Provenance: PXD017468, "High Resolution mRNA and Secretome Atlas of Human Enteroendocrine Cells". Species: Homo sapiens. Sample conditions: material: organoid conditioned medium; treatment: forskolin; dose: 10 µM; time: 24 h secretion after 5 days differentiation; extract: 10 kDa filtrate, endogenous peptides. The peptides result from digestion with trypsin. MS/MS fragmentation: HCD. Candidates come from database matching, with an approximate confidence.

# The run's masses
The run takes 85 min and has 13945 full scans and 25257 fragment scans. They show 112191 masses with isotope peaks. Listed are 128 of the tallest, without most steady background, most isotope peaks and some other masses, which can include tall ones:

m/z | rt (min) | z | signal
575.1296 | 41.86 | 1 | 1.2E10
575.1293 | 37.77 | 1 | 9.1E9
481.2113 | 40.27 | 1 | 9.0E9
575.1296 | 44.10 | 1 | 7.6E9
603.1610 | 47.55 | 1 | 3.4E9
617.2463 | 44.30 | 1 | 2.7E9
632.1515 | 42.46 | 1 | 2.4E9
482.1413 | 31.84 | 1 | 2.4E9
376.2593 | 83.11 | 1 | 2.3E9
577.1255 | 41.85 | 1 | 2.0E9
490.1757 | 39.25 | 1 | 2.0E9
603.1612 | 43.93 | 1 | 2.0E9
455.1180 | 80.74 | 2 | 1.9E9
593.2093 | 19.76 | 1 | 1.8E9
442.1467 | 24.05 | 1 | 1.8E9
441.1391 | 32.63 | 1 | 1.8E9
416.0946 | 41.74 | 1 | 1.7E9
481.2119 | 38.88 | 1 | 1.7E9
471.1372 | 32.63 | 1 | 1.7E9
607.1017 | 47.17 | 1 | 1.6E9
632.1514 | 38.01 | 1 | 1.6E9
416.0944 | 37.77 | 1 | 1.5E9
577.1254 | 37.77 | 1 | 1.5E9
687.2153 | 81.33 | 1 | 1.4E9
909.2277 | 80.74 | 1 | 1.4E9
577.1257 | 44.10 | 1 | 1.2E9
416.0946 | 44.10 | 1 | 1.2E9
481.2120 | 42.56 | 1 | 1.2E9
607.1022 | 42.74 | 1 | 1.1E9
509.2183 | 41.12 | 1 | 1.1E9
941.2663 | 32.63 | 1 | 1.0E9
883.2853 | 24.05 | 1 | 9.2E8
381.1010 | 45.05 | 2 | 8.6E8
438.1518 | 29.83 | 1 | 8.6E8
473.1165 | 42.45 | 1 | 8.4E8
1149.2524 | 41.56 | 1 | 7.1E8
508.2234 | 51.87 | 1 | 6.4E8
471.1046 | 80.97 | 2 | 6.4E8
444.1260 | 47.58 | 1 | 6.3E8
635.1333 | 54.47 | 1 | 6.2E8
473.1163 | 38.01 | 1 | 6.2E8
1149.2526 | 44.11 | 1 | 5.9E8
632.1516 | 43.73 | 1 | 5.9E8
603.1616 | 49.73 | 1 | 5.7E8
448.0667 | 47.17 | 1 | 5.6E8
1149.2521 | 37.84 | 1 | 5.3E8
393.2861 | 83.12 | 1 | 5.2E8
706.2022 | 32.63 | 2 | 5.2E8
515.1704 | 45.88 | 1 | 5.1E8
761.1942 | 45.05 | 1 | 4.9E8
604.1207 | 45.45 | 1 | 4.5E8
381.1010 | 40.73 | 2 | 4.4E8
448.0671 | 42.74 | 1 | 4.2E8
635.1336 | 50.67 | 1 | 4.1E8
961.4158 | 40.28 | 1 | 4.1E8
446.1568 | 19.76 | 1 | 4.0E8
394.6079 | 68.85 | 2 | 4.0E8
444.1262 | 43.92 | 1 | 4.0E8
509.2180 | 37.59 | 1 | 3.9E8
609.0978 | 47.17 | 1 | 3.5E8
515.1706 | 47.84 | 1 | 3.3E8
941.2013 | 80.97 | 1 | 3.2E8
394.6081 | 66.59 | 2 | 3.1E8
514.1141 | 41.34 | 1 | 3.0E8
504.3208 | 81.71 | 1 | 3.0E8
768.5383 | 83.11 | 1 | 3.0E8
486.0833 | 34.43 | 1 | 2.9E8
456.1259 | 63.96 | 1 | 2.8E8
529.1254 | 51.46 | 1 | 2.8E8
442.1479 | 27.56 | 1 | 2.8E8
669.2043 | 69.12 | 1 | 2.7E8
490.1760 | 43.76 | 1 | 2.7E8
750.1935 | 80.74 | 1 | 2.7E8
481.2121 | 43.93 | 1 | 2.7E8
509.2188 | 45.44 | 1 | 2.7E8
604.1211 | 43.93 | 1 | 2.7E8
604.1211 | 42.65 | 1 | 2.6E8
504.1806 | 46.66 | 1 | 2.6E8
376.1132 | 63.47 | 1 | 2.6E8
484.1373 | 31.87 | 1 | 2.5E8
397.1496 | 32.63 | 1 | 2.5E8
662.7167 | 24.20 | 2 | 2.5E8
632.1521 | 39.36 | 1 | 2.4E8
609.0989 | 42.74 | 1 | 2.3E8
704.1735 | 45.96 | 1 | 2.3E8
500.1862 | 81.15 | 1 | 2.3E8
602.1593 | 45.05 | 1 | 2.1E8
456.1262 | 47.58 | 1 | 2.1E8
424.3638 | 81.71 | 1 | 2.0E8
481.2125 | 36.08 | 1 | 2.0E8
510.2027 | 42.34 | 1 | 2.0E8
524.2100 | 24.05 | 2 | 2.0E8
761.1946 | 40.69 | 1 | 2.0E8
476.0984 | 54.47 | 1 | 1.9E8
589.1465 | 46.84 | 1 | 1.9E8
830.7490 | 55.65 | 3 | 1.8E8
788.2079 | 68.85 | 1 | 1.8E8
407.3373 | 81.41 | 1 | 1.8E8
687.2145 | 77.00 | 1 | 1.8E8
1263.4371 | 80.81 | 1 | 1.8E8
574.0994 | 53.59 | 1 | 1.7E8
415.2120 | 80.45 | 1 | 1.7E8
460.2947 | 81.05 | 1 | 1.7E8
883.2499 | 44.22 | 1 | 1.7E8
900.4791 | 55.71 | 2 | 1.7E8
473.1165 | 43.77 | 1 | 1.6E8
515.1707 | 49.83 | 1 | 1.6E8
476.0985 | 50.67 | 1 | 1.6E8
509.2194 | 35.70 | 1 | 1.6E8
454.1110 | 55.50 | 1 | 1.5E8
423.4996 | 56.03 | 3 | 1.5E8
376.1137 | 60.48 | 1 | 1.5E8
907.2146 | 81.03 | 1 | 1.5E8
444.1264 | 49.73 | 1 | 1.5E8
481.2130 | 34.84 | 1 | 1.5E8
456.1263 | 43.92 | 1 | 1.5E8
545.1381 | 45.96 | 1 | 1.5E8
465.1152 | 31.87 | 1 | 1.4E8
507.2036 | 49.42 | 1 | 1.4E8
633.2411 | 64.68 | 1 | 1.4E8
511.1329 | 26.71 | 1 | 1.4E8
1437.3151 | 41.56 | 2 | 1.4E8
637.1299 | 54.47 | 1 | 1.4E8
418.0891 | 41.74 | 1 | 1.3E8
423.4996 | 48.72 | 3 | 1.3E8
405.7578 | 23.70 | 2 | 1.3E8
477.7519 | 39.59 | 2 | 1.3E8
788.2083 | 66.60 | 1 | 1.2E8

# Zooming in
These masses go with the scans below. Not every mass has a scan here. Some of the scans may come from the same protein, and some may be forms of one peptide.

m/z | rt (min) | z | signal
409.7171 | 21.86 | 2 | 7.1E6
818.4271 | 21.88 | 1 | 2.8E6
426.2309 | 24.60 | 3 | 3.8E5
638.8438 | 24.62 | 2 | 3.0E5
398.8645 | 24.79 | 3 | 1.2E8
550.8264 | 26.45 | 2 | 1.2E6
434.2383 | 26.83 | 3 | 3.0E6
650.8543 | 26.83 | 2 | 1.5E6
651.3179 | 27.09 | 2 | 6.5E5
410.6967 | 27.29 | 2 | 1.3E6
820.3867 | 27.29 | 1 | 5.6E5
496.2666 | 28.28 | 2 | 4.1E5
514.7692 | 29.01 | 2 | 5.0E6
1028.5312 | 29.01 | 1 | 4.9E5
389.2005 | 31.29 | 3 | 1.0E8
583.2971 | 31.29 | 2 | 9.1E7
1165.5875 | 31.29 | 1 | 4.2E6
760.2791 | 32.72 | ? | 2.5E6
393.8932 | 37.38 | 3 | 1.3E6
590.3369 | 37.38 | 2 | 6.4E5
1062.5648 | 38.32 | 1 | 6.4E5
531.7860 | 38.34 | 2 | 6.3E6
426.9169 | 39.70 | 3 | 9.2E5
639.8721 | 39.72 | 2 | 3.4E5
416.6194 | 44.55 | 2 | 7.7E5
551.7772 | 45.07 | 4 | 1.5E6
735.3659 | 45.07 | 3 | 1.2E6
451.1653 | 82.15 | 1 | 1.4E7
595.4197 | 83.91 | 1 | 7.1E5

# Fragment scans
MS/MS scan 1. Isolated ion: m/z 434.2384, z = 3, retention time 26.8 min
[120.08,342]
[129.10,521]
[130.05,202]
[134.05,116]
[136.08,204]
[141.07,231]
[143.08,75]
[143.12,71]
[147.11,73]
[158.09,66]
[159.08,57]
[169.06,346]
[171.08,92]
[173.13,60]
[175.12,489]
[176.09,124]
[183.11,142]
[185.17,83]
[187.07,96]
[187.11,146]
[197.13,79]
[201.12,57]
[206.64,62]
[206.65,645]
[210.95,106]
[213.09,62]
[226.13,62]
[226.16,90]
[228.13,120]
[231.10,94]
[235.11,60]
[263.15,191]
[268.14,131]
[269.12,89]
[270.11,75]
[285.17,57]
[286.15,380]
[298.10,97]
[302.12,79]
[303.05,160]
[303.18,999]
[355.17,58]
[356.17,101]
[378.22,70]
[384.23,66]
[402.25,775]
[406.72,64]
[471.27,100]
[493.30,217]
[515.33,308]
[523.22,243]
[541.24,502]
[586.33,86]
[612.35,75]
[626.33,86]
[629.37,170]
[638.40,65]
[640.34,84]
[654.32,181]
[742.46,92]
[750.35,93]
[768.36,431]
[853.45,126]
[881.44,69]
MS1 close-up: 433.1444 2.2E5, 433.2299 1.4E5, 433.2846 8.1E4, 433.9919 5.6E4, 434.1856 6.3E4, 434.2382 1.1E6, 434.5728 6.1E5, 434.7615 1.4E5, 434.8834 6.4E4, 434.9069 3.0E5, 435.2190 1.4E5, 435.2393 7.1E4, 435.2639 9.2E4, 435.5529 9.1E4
Fragment annotation: y(2) = 303.18, y(3) = 402.25, b(5)-H2O = 541.24, y(1) = 175.12, b(7)-H2O = 768.36, y(2)-NH3 = 286.15, b(2)-H2O = 169.06, y(4) = 515.33, y(8)(2+) = 493.30, b(6)-H2O = 654.32, y(5) = 629.37, LN internal = 228.13, SRLN internal = 471.27, b(3)-H2O = 298.10, b(2) = 187.07, y(6) = 742.46, y(10)(2+) = 586.33, y(5)-NH3 = 612.35, b(8)-H2O = 881.44, y(1)-NH3 = 158.09, y(3)-H2O = 384.23, a(2) = 159.08, y(2)-H2O = 285.17
Putative peptide: EGESRLNLVQR
Chance of being right: 0.99

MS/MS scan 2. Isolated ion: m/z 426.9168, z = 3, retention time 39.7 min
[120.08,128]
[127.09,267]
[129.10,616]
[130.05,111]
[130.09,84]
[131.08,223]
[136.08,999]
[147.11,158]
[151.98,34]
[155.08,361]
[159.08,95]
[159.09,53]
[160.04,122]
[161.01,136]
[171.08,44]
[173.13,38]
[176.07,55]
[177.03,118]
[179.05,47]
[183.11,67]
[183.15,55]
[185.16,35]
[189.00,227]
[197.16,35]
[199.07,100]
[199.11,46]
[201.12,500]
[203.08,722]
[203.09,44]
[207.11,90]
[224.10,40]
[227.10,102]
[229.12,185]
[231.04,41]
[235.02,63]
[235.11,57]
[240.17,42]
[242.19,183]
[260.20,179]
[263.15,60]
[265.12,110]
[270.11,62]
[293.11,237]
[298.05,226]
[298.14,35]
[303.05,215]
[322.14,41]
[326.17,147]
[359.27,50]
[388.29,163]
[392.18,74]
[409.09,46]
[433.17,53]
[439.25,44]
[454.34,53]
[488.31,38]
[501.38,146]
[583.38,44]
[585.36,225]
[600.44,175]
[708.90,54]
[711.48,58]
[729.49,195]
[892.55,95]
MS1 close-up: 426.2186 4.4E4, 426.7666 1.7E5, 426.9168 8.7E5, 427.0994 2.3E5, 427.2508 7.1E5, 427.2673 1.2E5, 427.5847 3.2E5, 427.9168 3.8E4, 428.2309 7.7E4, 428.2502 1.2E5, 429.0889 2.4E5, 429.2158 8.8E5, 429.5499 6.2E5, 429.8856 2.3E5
Fragment annotation: imm Y = 136.08, y(1)-H2O = 129.10, a(2) = 201.12, y(6) = 729.49, b(2) = 229.12, y(2)-H2O = 242.19, y(2) = 260.20, y(5) = 600.44, y(3) = 388.29, y(1) = 147.11, y(4) = 501.38, y(7) = 892.55, y(1)-NH3 = 130.09, YEV internal = 392.18, y(6)-H2O = 711.48, VIKL internal = 454.34, SAY internal = 322.14, b(3)-H2O = 298.14
Putative peptide: VESAYEVIKLK
Chance of being right: 0.99

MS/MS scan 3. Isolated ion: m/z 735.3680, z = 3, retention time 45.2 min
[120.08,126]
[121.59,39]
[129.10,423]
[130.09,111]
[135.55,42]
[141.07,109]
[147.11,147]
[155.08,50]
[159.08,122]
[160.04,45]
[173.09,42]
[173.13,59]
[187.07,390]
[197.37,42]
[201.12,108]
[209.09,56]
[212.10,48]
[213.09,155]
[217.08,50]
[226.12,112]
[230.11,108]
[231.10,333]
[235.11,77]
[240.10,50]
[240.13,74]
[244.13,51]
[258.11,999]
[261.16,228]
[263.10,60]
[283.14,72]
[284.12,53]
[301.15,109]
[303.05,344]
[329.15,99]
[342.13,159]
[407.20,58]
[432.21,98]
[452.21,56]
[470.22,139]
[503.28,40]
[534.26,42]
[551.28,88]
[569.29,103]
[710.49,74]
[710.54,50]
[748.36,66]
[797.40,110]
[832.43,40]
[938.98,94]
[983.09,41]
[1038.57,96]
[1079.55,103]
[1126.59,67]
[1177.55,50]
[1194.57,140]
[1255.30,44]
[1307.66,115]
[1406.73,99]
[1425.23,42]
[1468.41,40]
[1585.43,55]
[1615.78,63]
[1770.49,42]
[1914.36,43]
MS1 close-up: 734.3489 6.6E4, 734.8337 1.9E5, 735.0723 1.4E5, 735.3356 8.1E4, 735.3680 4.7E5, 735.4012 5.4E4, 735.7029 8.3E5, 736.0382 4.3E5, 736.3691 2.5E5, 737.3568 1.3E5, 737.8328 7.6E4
Fragment annotation: b(3) = 258.11, y(1)-H2O = 129.10, b(2) = 187.07, y(2) = 261.16, PDE internal = 342.13, PD internal = 213.09, y(1) = 147.11, y(10) = 1194.57, PDEK internal = 470.22, imm F = 120.08, a(2) = 159.08, y(11) = 1307.66, y(1)-NH3 = 130.09, a(4) = 301.15, a(3) = 230.11, PDEKV internal = 569.29, y(9) = 1079.55, b(4) = 329.15, y(12) = 1406.73, AAP internal = 240.13, APD internal = 284.12, y(2)-NH3 = 244.13, b(3)-H2O = 240.10, y(10)-NH3 = 1177.55, y(14)(2+) = 832.43, y(4) = 503.28
Putative peptide: ADAAPDEKVLDSGFREIENK
Chance of being right: 0.99

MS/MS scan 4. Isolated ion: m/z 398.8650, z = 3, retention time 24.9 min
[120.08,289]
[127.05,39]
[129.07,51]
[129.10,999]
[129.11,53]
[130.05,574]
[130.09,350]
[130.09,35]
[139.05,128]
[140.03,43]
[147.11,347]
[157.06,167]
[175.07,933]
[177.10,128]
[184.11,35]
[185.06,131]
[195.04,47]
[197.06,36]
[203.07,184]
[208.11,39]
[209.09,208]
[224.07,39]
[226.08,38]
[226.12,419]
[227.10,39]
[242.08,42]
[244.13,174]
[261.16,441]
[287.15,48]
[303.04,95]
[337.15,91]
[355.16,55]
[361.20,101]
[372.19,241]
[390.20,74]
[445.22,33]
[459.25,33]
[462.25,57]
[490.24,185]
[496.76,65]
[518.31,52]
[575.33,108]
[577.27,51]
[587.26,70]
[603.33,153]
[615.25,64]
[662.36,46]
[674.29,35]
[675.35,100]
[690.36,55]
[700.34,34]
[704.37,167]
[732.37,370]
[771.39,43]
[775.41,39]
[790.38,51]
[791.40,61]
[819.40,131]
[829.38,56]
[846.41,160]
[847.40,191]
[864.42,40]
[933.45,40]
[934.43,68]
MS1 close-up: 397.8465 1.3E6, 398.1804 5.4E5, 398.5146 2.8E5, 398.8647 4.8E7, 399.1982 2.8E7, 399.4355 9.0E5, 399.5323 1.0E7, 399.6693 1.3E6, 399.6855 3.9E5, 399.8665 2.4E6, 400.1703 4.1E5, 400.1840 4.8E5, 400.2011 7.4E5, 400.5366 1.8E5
Fragment annotation: y(1)-H2O = 129.10, a(2) = 175.07, y(2) = 261.16, y(1)-NH3 = 130.09, y(1) = 147.11, imm F = 120.08, y(3)-H2O = 372.19, GFRE internal = 490.24, b(2) = 203.07, y(2)-NH3 = 244.13, b(2)-H2O = 185.06, GFR internal = 361.20, y(3) = 390.20, b(8) = 934.43, y(8)(2+) = 496.76, y(6)-NH3 = 771.39, b(3)-H2O = 242.08, b(6)-H2O = 674.29, y(7)-H2O(2+) = 459.25
Putative peptide: DSGFREIENK
Chance of being right: 0.80

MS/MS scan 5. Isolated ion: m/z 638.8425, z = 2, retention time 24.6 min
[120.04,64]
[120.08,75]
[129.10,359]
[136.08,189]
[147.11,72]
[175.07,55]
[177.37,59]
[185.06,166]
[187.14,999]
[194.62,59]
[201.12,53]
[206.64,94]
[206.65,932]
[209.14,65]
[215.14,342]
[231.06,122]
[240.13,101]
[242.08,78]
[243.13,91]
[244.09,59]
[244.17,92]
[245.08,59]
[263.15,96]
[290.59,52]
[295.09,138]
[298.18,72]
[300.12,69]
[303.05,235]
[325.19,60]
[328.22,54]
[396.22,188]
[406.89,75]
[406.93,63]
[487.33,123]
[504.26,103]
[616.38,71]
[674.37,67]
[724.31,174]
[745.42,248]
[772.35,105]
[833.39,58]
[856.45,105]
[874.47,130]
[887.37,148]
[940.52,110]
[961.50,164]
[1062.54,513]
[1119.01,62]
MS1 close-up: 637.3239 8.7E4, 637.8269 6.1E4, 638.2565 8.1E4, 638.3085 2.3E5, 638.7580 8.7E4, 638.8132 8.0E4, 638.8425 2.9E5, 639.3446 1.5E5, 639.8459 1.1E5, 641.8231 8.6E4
Fragment annotation: a(2) = 187.14, y(9) = 1062.54, y(1)-H2O = 129.10, b(2) = 215.14, y(6) = 745.42, y(8) = 961.50, y(7) = 874.47, y(4) = 487.33, y(7)-H2O = 856.45, y(1) = 147.11, b(3)-H2O = 298.18, y(5) = 616.38
Putative peptide: TLTSEEEARLK
Chance of being right: 0.99

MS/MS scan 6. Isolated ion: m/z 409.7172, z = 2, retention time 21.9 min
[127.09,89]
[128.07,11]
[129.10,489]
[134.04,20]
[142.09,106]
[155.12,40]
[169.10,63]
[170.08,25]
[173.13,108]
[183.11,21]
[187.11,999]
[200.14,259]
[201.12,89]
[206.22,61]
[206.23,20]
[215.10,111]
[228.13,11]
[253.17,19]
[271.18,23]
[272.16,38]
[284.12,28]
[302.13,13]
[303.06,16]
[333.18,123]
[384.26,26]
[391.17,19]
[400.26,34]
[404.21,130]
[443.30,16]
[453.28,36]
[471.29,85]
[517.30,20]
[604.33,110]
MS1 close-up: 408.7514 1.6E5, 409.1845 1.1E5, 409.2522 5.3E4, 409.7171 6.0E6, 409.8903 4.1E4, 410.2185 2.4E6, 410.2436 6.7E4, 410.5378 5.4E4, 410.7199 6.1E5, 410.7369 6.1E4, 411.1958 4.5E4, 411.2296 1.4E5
Fragment annotation: a(2) = 187.11, AK internal = 200.14, y(4) = 404.21, y(3) = 333.18, b(2) = 215.10, y(6) = 604.33, SL-CO internal = 173.13, SL internal = 201.12, SLA internal = 272.16, SLAK internal = 400.26, b(3)-H2O = 284.12, LAKA internal = 384.26, AKA internal = 271.18, SL-H2O internal = 183.11, y(1) = 134.04, y(5) = 517.30, b(3) = 302.13
Putative peptide: DVSLAKAD
Chance of being right: 0.99

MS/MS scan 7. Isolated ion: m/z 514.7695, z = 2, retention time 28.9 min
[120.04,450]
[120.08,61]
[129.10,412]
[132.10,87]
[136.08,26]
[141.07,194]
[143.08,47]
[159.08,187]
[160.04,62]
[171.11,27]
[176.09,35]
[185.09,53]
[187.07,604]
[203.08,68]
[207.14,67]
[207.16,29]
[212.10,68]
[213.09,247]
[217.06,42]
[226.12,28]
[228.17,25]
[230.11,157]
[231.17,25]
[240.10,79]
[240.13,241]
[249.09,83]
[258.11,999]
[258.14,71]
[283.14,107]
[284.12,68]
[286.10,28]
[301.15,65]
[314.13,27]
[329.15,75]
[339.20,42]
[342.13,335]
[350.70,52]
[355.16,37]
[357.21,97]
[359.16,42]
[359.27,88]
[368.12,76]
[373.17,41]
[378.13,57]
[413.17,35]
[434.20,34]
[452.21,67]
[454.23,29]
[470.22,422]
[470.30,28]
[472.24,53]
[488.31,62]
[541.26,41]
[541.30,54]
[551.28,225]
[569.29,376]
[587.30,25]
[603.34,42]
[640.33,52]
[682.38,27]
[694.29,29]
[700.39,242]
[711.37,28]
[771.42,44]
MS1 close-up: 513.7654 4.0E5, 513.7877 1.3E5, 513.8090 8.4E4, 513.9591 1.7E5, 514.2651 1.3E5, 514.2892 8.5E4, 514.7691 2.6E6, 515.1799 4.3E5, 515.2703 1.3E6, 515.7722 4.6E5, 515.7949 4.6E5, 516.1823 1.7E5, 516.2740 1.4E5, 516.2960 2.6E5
Relative to scan 3, the neutral mass is about 1175.56 Da lighter. Shared peaks include scan 3's b(2), b(3) and b(4). Shifted by that mass: that scan's y(11) to 132.10 (y(1) here), y(12) to 231.17 (y(2) here).
Fragment annotation: b(3) = 258.11, b(2) = 187.07, PDEK internal = 470.22, PDEKV internal = 569.29, PDE internal = 342.13, y(6) = 700.39, AAP internal = 240.13, a(2) = 159.08, a(3) = 230.11, EKV internal = 357.21, y(3) = 359.27, y(1) = 132.10, b(3)-H2O = 240.10, b(4) = 329.15, APD internal = 284.12, a(4) = 301.15, y(4) = 488.31, DEKV internal = 472.24, y(6)(2+) = 350.70, y(7) = 771.42, EKV-H2O internal = 339.20, y(5) = 603.34, DEK internal = 373.17, DAAP internal = 355.16, APDE internal = 413.17, y(4)-H2O = 470.30, y(6)-H2O = 682.38, y(2) = 231.17
Putative peptide: ADAAPDEKVL
Chance of being right: 0.99

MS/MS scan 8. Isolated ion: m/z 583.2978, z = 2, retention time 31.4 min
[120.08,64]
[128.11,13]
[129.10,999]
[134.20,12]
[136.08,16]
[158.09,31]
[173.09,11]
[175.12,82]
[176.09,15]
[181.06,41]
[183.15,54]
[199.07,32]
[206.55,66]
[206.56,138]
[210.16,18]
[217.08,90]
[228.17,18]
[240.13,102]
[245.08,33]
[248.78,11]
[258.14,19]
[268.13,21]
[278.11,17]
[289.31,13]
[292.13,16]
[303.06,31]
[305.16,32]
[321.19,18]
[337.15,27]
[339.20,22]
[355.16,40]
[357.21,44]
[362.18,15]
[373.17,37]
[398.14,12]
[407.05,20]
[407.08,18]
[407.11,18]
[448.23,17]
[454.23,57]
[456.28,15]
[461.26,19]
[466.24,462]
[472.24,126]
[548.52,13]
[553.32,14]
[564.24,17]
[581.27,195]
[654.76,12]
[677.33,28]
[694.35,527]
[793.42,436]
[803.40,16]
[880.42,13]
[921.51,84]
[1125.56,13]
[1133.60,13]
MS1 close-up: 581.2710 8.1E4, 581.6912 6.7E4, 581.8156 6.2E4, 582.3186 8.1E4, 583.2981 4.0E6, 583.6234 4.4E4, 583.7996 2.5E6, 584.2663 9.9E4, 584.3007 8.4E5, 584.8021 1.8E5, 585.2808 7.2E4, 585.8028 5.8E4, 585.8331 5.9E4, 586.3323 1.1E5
Fragment annotation: y(6) = 694.35, y(4) = 466.24, y(7) = 793.42, y(5) = 581.27, b(4) = 472.24, EK-H2O internal = 240.13, a(2) = 217.08, y(8) = 921.51, y(1) = 175.12, imm F = 120.08, b(4)-H2O = 454.23, EKV internal = 357.21, b(3)-H2O = 355.16, b(3) = 373.17, b(2) = 245.08, y(2)-NH3 = 305.16, y(1)-NH3 = 158.09, y(6)-NH3 = 677.33, EKV-H2O internal = 339.20, y(8)(2+) = 461.26, EK internal = 258.14, KV internal = 228.17, y(4)-H2O = 448.23, y(5)-NH3 = 564.24, SGF internal = 292.13, y(3)-NH3 = 362.18, KVLD internal = 456.28
Putative peptide: DEKVLDSGFR
Chance of being right: 0.99

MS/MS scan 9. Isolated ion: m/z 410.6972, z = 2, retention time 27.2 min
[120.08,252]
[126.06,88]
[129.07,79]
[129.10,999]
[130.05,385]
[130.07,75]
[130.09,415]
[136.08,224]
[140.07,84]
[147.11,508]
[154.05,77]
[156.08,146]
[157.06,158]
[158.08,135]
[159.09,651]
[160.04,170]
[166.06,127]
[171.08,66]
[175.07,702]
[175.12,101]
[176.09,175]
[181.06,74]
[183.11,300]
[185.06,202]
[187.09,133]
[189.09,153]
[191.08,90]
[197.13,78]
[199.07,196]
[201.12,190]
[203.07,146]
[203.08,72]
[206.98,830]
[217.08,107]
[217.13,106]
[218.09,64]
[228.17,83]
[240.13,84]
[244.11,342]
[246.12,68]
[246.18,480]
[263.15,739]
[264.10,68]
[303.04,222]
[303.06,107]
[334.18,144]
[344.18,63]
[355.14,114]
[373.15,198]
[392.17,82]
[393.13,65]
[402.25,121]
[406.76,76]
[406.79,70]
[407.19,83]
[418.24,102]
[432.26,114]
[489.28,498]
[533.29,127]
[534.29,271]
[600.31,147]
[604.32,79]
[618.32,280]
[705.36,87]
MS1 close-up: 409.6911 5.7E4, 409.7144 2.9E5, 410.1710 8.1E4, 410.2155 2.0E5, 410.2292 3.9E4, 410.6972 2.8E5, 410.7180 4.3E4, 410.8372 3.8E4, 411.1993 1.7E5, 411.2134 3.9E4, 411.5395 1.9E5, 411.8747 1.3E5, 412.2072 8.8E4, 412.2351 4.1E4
Fragment annotation: y(1)-H2O = 129.10, a(2) = 175.07, imm W = 159.09, y(1) = 147.11, y(4) = 489.28, y(2) = 246.18, y(1)-NH3 = 130.09, y(5) = 618.32, b(2)-H2O = 185.06, EGW internal = 373.15, y(5)-H2O = 600.31, b(2) = 203.07, EGW-H2O internal = 355.14, y(3) = 432.26, y(6) = 705.36, y(2)-H2O = 228.17, y(6)-H2O(2+) = 344.18
Putative peptide: DSEGWVK
Chance of being right: 0.99

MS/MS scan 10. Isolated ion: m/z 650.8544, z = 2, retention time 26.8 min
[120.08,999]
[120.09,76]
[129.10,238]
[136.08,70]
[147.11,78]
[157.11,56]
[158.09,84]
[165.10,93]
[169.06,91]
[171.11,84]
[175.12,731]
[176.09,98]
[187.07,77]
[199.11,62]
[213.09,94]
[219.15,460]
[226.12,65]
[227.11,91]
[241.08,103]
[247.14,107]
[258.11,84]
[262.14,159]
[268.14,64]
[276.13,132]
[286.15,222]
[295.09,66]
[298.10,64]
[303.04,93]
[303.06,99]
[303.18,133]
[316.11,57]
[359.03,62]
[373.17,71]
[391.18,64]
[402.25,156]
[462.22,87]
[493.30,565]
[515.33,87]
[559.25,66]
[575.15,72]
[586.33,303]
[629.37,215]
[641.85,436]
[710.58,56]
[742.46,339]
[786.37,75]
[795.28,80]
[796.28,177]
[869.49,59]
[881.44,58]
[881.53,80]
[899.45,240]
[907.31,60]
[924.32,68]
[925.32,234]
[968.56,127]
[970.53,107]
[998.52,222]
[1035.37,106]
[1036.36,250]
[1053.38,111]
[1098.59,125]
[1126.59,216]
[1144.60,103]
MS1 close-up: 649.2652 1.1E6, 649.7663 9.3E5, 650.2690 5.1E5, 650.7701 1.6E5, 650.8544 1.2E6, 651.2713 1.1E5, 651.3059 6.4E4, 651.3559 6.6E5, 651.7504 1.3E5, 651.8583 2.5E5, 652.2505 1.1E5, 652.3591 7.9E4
The same neutral mass as scan 1, in a different charge state and at about the same time. Shared peaks include scan 1's y(1), y(2), y(3), y(4), y(5), y(6), y(8)(2+) and y(10)(2+).
Fragment annotation: y(1) = 175.12, y(8)(2+) = 493.30, precursor-H2O(2+) = 641.85, y(6) = 742.46, y(10)(2+) = 586.33, b(8) = 899.45, y(2)-NH3 = 286.15, b(9) = 998.52, b(10) = 1126.59, y(5) = 629.37, y(3) = 402.25, y(2) = 303.18, y(8)-NH3 = 968.56, a(10) = 1098.59, a(9) = 970.53, b(2)-H2O = 169.06, y(4) = 515.33, y(1)-NH3 = 158.09, y(7)-NH3 = 881.53, b(2) = 187.07, b(7) = 786.37, b(5) = 559.25, b(3)-H2O = 298.10, b(8)-H2O = 881.44, b(3) = 316.11, y(1)-H2O = 157.11
Putative peptide: EGESRLNLVQR
Chance of being right: 0.99

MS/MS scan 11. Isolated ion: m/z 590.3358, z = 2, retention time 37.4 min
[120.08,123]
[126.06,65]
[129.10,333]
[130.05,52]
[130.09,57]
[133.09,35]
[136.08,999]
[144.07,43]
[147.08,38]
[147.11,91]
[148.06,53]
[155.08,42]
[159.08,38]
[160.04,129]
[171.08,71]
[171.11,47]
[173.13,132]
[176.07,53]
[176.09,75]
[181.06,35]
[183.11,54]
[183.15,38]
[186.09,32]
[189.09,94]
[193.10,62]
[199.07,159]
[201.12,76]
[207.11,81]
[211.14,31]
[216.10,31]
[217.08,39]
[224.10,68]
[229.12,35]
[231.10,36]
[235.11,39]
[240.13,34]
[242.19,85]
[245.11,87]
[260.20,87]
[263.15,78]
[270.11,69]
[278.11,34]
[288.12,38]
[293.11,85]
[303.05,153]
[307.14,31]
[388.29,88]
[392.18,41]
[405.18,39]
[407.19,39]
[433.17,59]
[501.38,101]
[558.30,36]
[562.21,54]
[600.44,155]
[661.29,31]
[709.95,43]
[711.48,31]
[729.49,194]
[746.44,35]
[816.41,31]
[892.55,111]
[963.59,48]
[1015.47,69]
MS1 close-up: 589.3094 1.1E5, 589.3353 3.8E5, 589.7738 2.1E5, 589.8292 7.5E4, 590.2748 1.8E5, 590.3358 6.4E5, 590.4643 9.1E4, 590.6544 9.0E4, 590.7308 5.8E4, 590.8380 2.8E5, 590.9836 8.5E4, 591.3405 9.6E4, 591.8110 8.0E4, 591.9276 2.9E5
Compared with scan 2, this peptide measures about 99.07 Da lighter. Recurring here: that scan's y(1), y(2), y(3), y(4), y(5), y(6) and y(7).
Fragment annotation: imm Y = 136.08, y(1)-H2O = 129.10, y(6) = 729.49, b(2)-H2O = 199.07, y(5) = 600.44, y(7) = 892.55, y(4) = 501.38, a(2) = 189.09, y(1) = 147.11, y(3) = 388.29, y(2) = 260.20, YE internal = 293.11, y(2)-H2O = 242.19, AY-CO internal = 207.11, EV-CO internal = 201.12, b(3)-H2O = 270.11, b(4)-H2O = 433.17, y(1)-NH3 = 130.09, b(5)-H2O = 562.21, y(8) = 963.59, YEV internal = 392.18, b(2) = 217.08, AY internal = 235.11, b(3) = 288.12, SA internal = 159.08, EV internal = 229.12, y(6)-H2O = 711.48, b(6)-H2O = 661.29
Putative peptide: ESAYEVIKLK
Chance of being right: 0.99

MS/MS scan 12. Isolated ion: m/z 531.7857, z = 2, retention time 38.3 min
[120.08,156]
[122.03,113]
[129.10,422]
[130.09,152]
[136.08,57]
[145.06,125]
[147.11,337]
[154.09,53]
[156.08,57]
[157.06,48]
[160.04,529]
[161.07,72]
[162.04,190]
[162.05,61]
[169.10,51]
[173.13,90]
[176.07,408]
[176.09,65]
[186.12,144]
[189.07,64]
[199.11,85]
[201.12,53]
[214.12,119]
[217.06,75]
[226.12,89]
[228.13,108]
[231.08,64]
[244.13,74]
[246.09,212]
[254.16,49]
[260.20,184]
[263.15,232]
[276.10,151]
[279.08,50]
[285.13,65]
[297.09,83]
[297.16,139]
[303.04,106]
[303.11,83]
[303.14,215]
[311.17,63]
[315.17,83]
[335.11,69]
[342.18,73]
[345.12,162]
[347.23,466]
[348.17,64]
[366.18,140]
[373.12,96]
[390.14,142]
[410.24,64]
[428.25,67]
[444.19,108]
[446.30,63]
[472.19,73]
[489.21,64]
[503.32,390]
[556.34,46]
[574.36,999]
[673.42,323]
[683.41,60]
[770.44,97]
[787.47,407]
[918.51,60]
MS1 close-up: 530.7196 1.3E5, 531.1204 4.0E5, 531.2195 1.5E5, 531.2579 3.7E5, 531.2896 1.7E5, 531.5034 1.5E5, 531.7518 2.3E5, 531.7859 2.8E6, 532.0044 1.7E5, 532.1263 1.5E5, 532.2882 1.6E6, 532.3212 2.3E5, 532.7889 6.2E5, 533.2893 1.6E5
Fragment annotation: y(6) = 574.36, y(3) = 347.23, y(1)-H2O = 129.10, y(8) = 787.47, y(5) = 503.32, y(1) = 147.11, y(7) = 673.42, MN internal = 246.09, y(2) = 260.20, y(1)-NH3 = 130.09, b(3) = 276.10, NV-CO internal = 186.12, b(4) = 390.14, b(2) = 145.06, NV internal = 214.12, VAG internal = 228.13, y(8)-NH3 = 770.44, b(4)-NH3 = 373.12, SL-CO internal = 173.13, GVS-H2O internal = 226.12, GMN internal = 303.11, AGVS internal = 315.17, GVS internal = 244.13, b(5)-NH3 = 472.19, NVAG internal = 342.18, GM-CO internal = 161.07, b(5) = 489.21, GM internal = 189.07, y(4) = 446.30, y(9) = 918.51, SL internal = 201.12, y(6)-H2O = 556.34
Putative peptide: SGMNVAGVSLK
Chance of being right: 0.99

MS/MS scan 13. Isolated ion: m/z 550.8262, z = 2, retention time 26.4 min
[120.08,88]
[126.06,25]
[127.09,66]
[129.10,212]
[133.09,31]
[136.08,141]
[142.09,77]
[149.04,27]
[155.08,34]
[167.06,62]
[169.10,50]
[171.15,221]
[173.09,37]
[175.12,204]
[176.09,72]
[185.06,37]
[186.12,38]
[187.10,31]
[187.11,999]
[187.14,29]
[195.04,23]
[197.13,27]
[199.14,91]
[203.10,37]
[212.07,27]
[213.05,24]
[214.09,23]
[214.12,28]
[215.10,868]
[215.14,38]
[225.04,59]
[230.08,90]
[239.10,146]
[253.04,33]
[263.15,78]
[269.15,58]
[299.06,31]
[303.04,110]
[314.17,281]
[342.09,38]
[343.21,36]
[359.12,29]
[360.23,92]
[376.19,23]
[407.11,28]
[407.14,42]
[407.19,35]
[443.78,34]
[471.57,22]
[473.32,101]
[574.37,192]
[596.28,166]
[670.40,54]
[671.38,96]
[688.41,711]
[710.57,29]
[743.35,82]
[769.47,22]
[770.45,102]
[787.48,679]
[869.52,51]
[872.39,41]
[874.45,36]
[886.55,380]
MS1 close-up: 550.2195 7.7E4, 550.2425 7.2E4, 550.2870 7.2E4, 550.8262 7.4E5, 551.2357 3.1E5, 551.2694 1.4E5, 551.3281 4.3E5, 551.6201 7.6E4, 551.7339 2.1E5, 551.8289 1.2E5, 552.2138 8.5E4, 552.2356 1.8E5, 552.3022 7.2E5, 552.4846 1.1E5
Fragment annotation: a(2) = 187.11, b(2) = 215.10, y(6) = 688.41, y(7) = 787.48, y(8) = 886.55, b(3) = 314.17, VV-CO internal = 171.15, y(1) = 175.12, y(5) = 574.37, y(7)-NH3 = 770.45, y(4) = 473.32, y(6)-NH3 = 671.38, y(3) = 360.23, VV internal = 199.14, y(6)-H2O = 670.40, y(8)-NH3 = 869.52, TL internal = 215.14, GK internal = 186.12, y(3)-NH3 = 343.21, y(8)(2+) = 443.78, TL-CO internal = 187.14, VN internal = 214.12, TL-H2O internal = 197.13, y(7)-H2O = 769.47
Putative peptide: DVVVNTLGKR
Chance of being right: 0.99

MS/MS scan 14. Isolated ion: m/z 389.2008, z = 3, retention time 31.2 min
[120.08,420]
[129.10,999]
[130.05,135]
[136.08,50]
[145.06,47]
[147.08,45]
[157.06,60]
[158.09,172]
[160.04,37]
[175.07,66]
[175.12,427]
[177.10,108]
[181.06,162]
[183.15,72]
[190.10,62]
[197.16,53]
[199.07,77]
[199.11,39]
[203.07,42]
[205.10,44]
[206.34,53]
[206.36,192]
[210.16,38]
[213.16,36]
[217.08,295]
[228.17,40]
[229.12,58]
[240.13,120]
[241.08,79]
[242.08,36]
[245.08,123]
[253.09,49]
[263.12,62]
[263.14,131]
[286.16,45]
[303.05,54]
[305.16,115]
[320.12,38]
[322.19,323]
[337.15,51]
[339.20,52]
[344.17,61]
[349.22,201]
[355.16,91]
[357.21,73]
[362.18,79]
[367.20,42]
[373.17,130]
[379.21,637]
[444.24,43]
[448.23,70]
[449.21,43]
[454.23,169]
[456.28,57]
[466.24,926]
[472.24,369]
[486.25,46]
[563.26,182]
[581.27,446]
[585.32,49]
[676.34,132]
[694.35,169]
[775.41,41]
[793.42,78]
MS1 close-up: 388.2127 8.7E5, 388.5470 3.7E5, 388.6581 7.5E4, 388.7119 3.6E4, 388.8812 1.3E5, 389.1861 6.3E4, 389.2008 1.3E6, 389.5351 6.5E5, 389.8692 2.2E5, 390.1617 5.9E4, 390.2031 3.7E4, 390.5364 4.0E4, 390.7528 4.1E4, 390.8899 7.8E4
The same neutral mass as scan 8, at another charge and at about the same time. Shared peaks include scan 8's b(2), b(3), b(4), y(1), y(4), y(5), y(6) and y(7).
Fragment annotation: y(4) = 466.24, y(3) = 379.21, y(5) = 581.27, y(1) = 175.12, imm F = 120.08, b(4) = 472.24, y(2) = 322.19, a(2) = 217.08, y(5)-H2O = 563.26, y(1)-NH3 = 158.09, b(4)-H2O = 454.23, y(6) = 694.35, y(6)-H2O = 676.34, b(3) = 373.17, b(2) = 245.08, y(2)-NH3 = 305.16, GF-CO internal = 177.10, b(3)-H2O = 355.16, y(3)-NH3 = 362.18, y(7) = 793.42, EKV internal = 357.21, y(4)-H2O = 448.23, DS-CO internal = 175.07, LD internal = 229.12, KVLD internal = 456.28, EKV-H2O internal = 339.20, b(5) = 585.32, SG internal = 145.06, GF internal = 205.10, y(4)-NH3 = 449.21, a(4) = 444.24, DS internal = 203.07, y(7)-H2O = 775.41, KV internal = 228.17, VL internal = 213.16
Putative peptide: DEKVLDSGFR
Chance of being right: 0.99

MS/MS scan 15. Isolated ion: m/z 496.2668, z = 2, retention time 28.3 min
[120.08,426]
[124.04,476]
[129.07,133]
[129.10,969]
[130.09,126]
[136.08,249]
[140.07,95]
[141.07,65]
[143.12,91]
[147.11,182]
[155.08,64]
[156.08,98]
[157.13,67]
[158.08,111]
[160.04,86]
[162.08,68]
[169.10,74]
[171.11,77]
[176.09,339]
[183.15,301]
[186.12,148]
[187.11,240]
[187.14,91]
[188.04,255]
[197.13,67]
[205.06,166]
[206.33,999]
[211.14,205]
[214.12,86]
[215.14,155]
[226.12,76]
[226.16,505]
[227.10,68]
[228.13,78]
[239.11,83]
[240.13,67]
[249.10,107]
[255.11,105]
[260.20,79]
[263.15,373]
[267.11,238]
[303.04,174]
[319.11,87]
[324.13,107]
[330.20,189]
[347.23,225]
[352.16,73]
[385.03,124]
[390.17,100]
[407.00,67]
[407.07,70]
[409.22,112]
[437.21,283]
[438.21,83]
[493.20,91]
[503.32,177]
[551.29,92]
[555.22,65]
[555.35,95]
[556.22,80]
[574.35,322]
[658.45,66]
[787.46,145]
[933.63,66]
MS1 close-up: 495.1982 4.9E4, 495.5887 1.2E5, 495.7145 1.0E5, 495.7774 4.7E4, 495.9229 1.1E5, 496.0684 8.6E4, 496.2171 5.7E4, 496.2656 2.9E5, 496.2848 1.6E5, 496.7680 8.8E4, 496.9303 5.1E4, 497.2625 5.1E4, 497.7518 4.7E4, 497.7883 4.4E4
Compared with scan 12, this peptide measures about 71.04 Da lighter. The peaks in common include that scan's y(1), y(2), y(3), y(5), y(6) and y(8). Moved by the same mass: scan 12's b(3) to 205.06 (b(2) here), b(4) to 319.11 (b(3) here).
Fragment annotation: y(1)-H2O = 129.10, y(6) = 574.35, y(3) = 347.23, y(3)-NH3 = 330.20, y(1) = 147.11, y(5) = 503.32, b(2) = 205.06, y(8) = 787.46, y(1)-NH3 = 130.09, b(3)-CH4SO = 255.11, b(3) = 319.11, y(2) = 260.20, b(2)-CH4SO = 141.07
Putative peptide: GM[Oxidation]NVAGVSLK
Chance of being right: 0.99

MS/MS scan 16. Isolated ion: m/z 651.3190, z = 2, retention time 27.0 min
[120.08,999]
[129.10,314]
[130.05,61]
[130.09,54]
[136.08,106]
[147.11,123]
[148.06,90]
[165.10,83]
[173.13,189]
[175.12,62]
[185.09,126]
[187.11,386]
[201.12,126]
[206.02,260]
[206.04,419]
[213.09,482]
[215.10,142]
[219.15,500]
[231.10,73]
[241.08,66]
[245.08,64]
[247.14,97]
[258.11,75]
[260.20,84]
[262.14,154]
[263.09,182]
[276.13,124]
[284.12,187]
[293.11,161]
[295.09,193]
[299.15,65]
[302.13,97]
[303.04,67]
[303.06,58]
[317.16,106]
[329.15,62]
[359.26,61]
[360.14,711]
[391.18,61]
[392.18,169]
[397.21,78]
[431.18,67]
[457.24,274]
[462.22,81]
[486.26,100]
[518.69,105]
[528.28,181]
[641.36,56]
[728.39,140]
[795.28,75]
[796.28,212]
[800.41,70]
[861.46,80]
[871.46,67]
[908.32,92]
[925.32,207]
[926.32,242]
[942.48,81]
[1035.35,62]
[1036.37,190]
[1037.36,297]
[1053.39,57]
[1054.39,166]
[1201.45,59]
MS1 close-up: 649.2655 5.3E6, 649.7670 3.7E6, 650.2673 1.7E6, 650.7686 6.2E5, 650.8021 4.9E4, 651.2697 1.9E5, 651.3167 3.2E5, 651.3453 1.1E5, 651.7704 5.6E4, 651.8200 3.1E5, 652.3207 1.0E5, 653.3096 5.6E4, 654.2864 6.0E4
Fragment annotation: y(3) = 360.14, a(2) = 187.11, b(3)-H2O = 284.12, y(2) = 263.09, b(2) = 215.10, b(5) = 486.26, b(3) = 302.13, y(1) = 148.06, b(10) = 942.48, b(4)-H2O = 397.21, ADA internal = 258.11, b(8) = 800.41, b(9) = 871.46, y(4) = 431.18, y(2)-H2O = 245.08, ADAA internal = 329.15, y(1)-H2O = 130.05
Putative peptide: DVSLAKADAAPDE
Chance of being right: 0.99

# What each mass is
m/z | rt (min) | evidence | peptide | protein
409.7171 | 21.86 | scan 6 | DVSLAKAD | PIGR
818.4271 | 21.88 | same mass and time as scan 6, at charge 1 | DVSLAKAD | PIGR
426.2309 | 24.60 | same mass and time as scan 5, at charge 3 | TLTSEEEARLK | LDHA
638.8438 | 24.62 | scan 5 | TLTSEEEARLK | LDHA
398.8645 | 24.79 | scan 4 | DSGFREIENK (uncertain) | PIGR, if the peptide is right
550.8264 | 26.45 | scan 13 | DVVVNTLGKR | PIGR
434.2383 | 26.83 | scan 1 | EGESRLNLVQR | LDHA (or a close relative)
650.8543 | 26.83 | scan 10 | EGESRLNLVQR | LDHA (or a close relative)
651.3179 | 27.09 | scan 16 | DVSLAKADAAPDE | PIGR
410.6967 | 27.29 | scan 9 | DSEGWVK | PIGR
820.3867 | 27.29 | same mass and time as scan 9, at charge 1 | DSEGWVK | PIGR
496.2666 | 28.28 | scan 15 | GM[Oxidation]NVAGVSLK | LDHA
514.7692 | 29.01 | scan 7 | ADAAPDEKVL | PIGR
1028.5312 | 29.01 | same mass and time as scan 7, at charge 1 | ADAAPDEKVL | PIGR
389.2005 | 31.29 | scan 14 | DEKVLDSGFR | PIGR
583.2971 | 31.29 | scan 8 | DEKVLDSGFR | PIGR
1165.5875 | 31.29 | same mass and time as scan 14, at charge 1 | DEKVLDSGFR | PIGR
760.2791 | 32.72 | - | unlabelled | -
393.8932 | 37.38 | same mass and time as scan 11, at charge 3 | ESAYEVIKLK | LDHA (or a close relative)
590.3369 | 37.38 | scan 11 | ESAYEVIKLK | LDHA (or a close relative)
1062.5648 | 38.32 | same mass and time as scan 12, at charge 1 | SGMNVAGVSLK | LDHA
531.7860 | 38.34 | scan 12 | SGMNVAGVSLK | LDHA
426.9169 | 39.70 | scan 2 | VESAYEVIKLK | LDHA (or a close relative)
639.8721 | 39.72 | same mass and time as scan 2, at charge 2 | VESAYEVIKLK | LDHA (or a close relative)
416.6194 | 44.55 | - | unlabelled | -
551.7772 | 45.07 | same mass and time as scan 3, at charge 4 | ADAAPDEKVLDSGFREIENK | PIGR
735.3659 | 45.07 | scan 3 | ADAAPDEKVLDSGFREIENK | PIGR
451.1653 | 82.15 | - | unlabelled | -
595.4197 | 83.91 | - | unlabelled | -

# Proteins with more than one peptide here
- Scans 1, 2, 5, 10, 11, 12 and 15: 6 peptides of L-lactate dehydrogenase A chain (LDHA, P00338). These scans cover residues 102-112, 202-212, 235-245 and 307-317 of its 332 residues. 3 of the peptides could also come from a close relative.
- Scans 3, 6, 7, 8, 9, 13, 14 and 16: 7 peptides of Polymeric immunoglobulin receptor (PIGR, P01833). These scans cover residues 280-289, 400-406 and 572-597 of its 764 residues. Scan 4 may belong here too.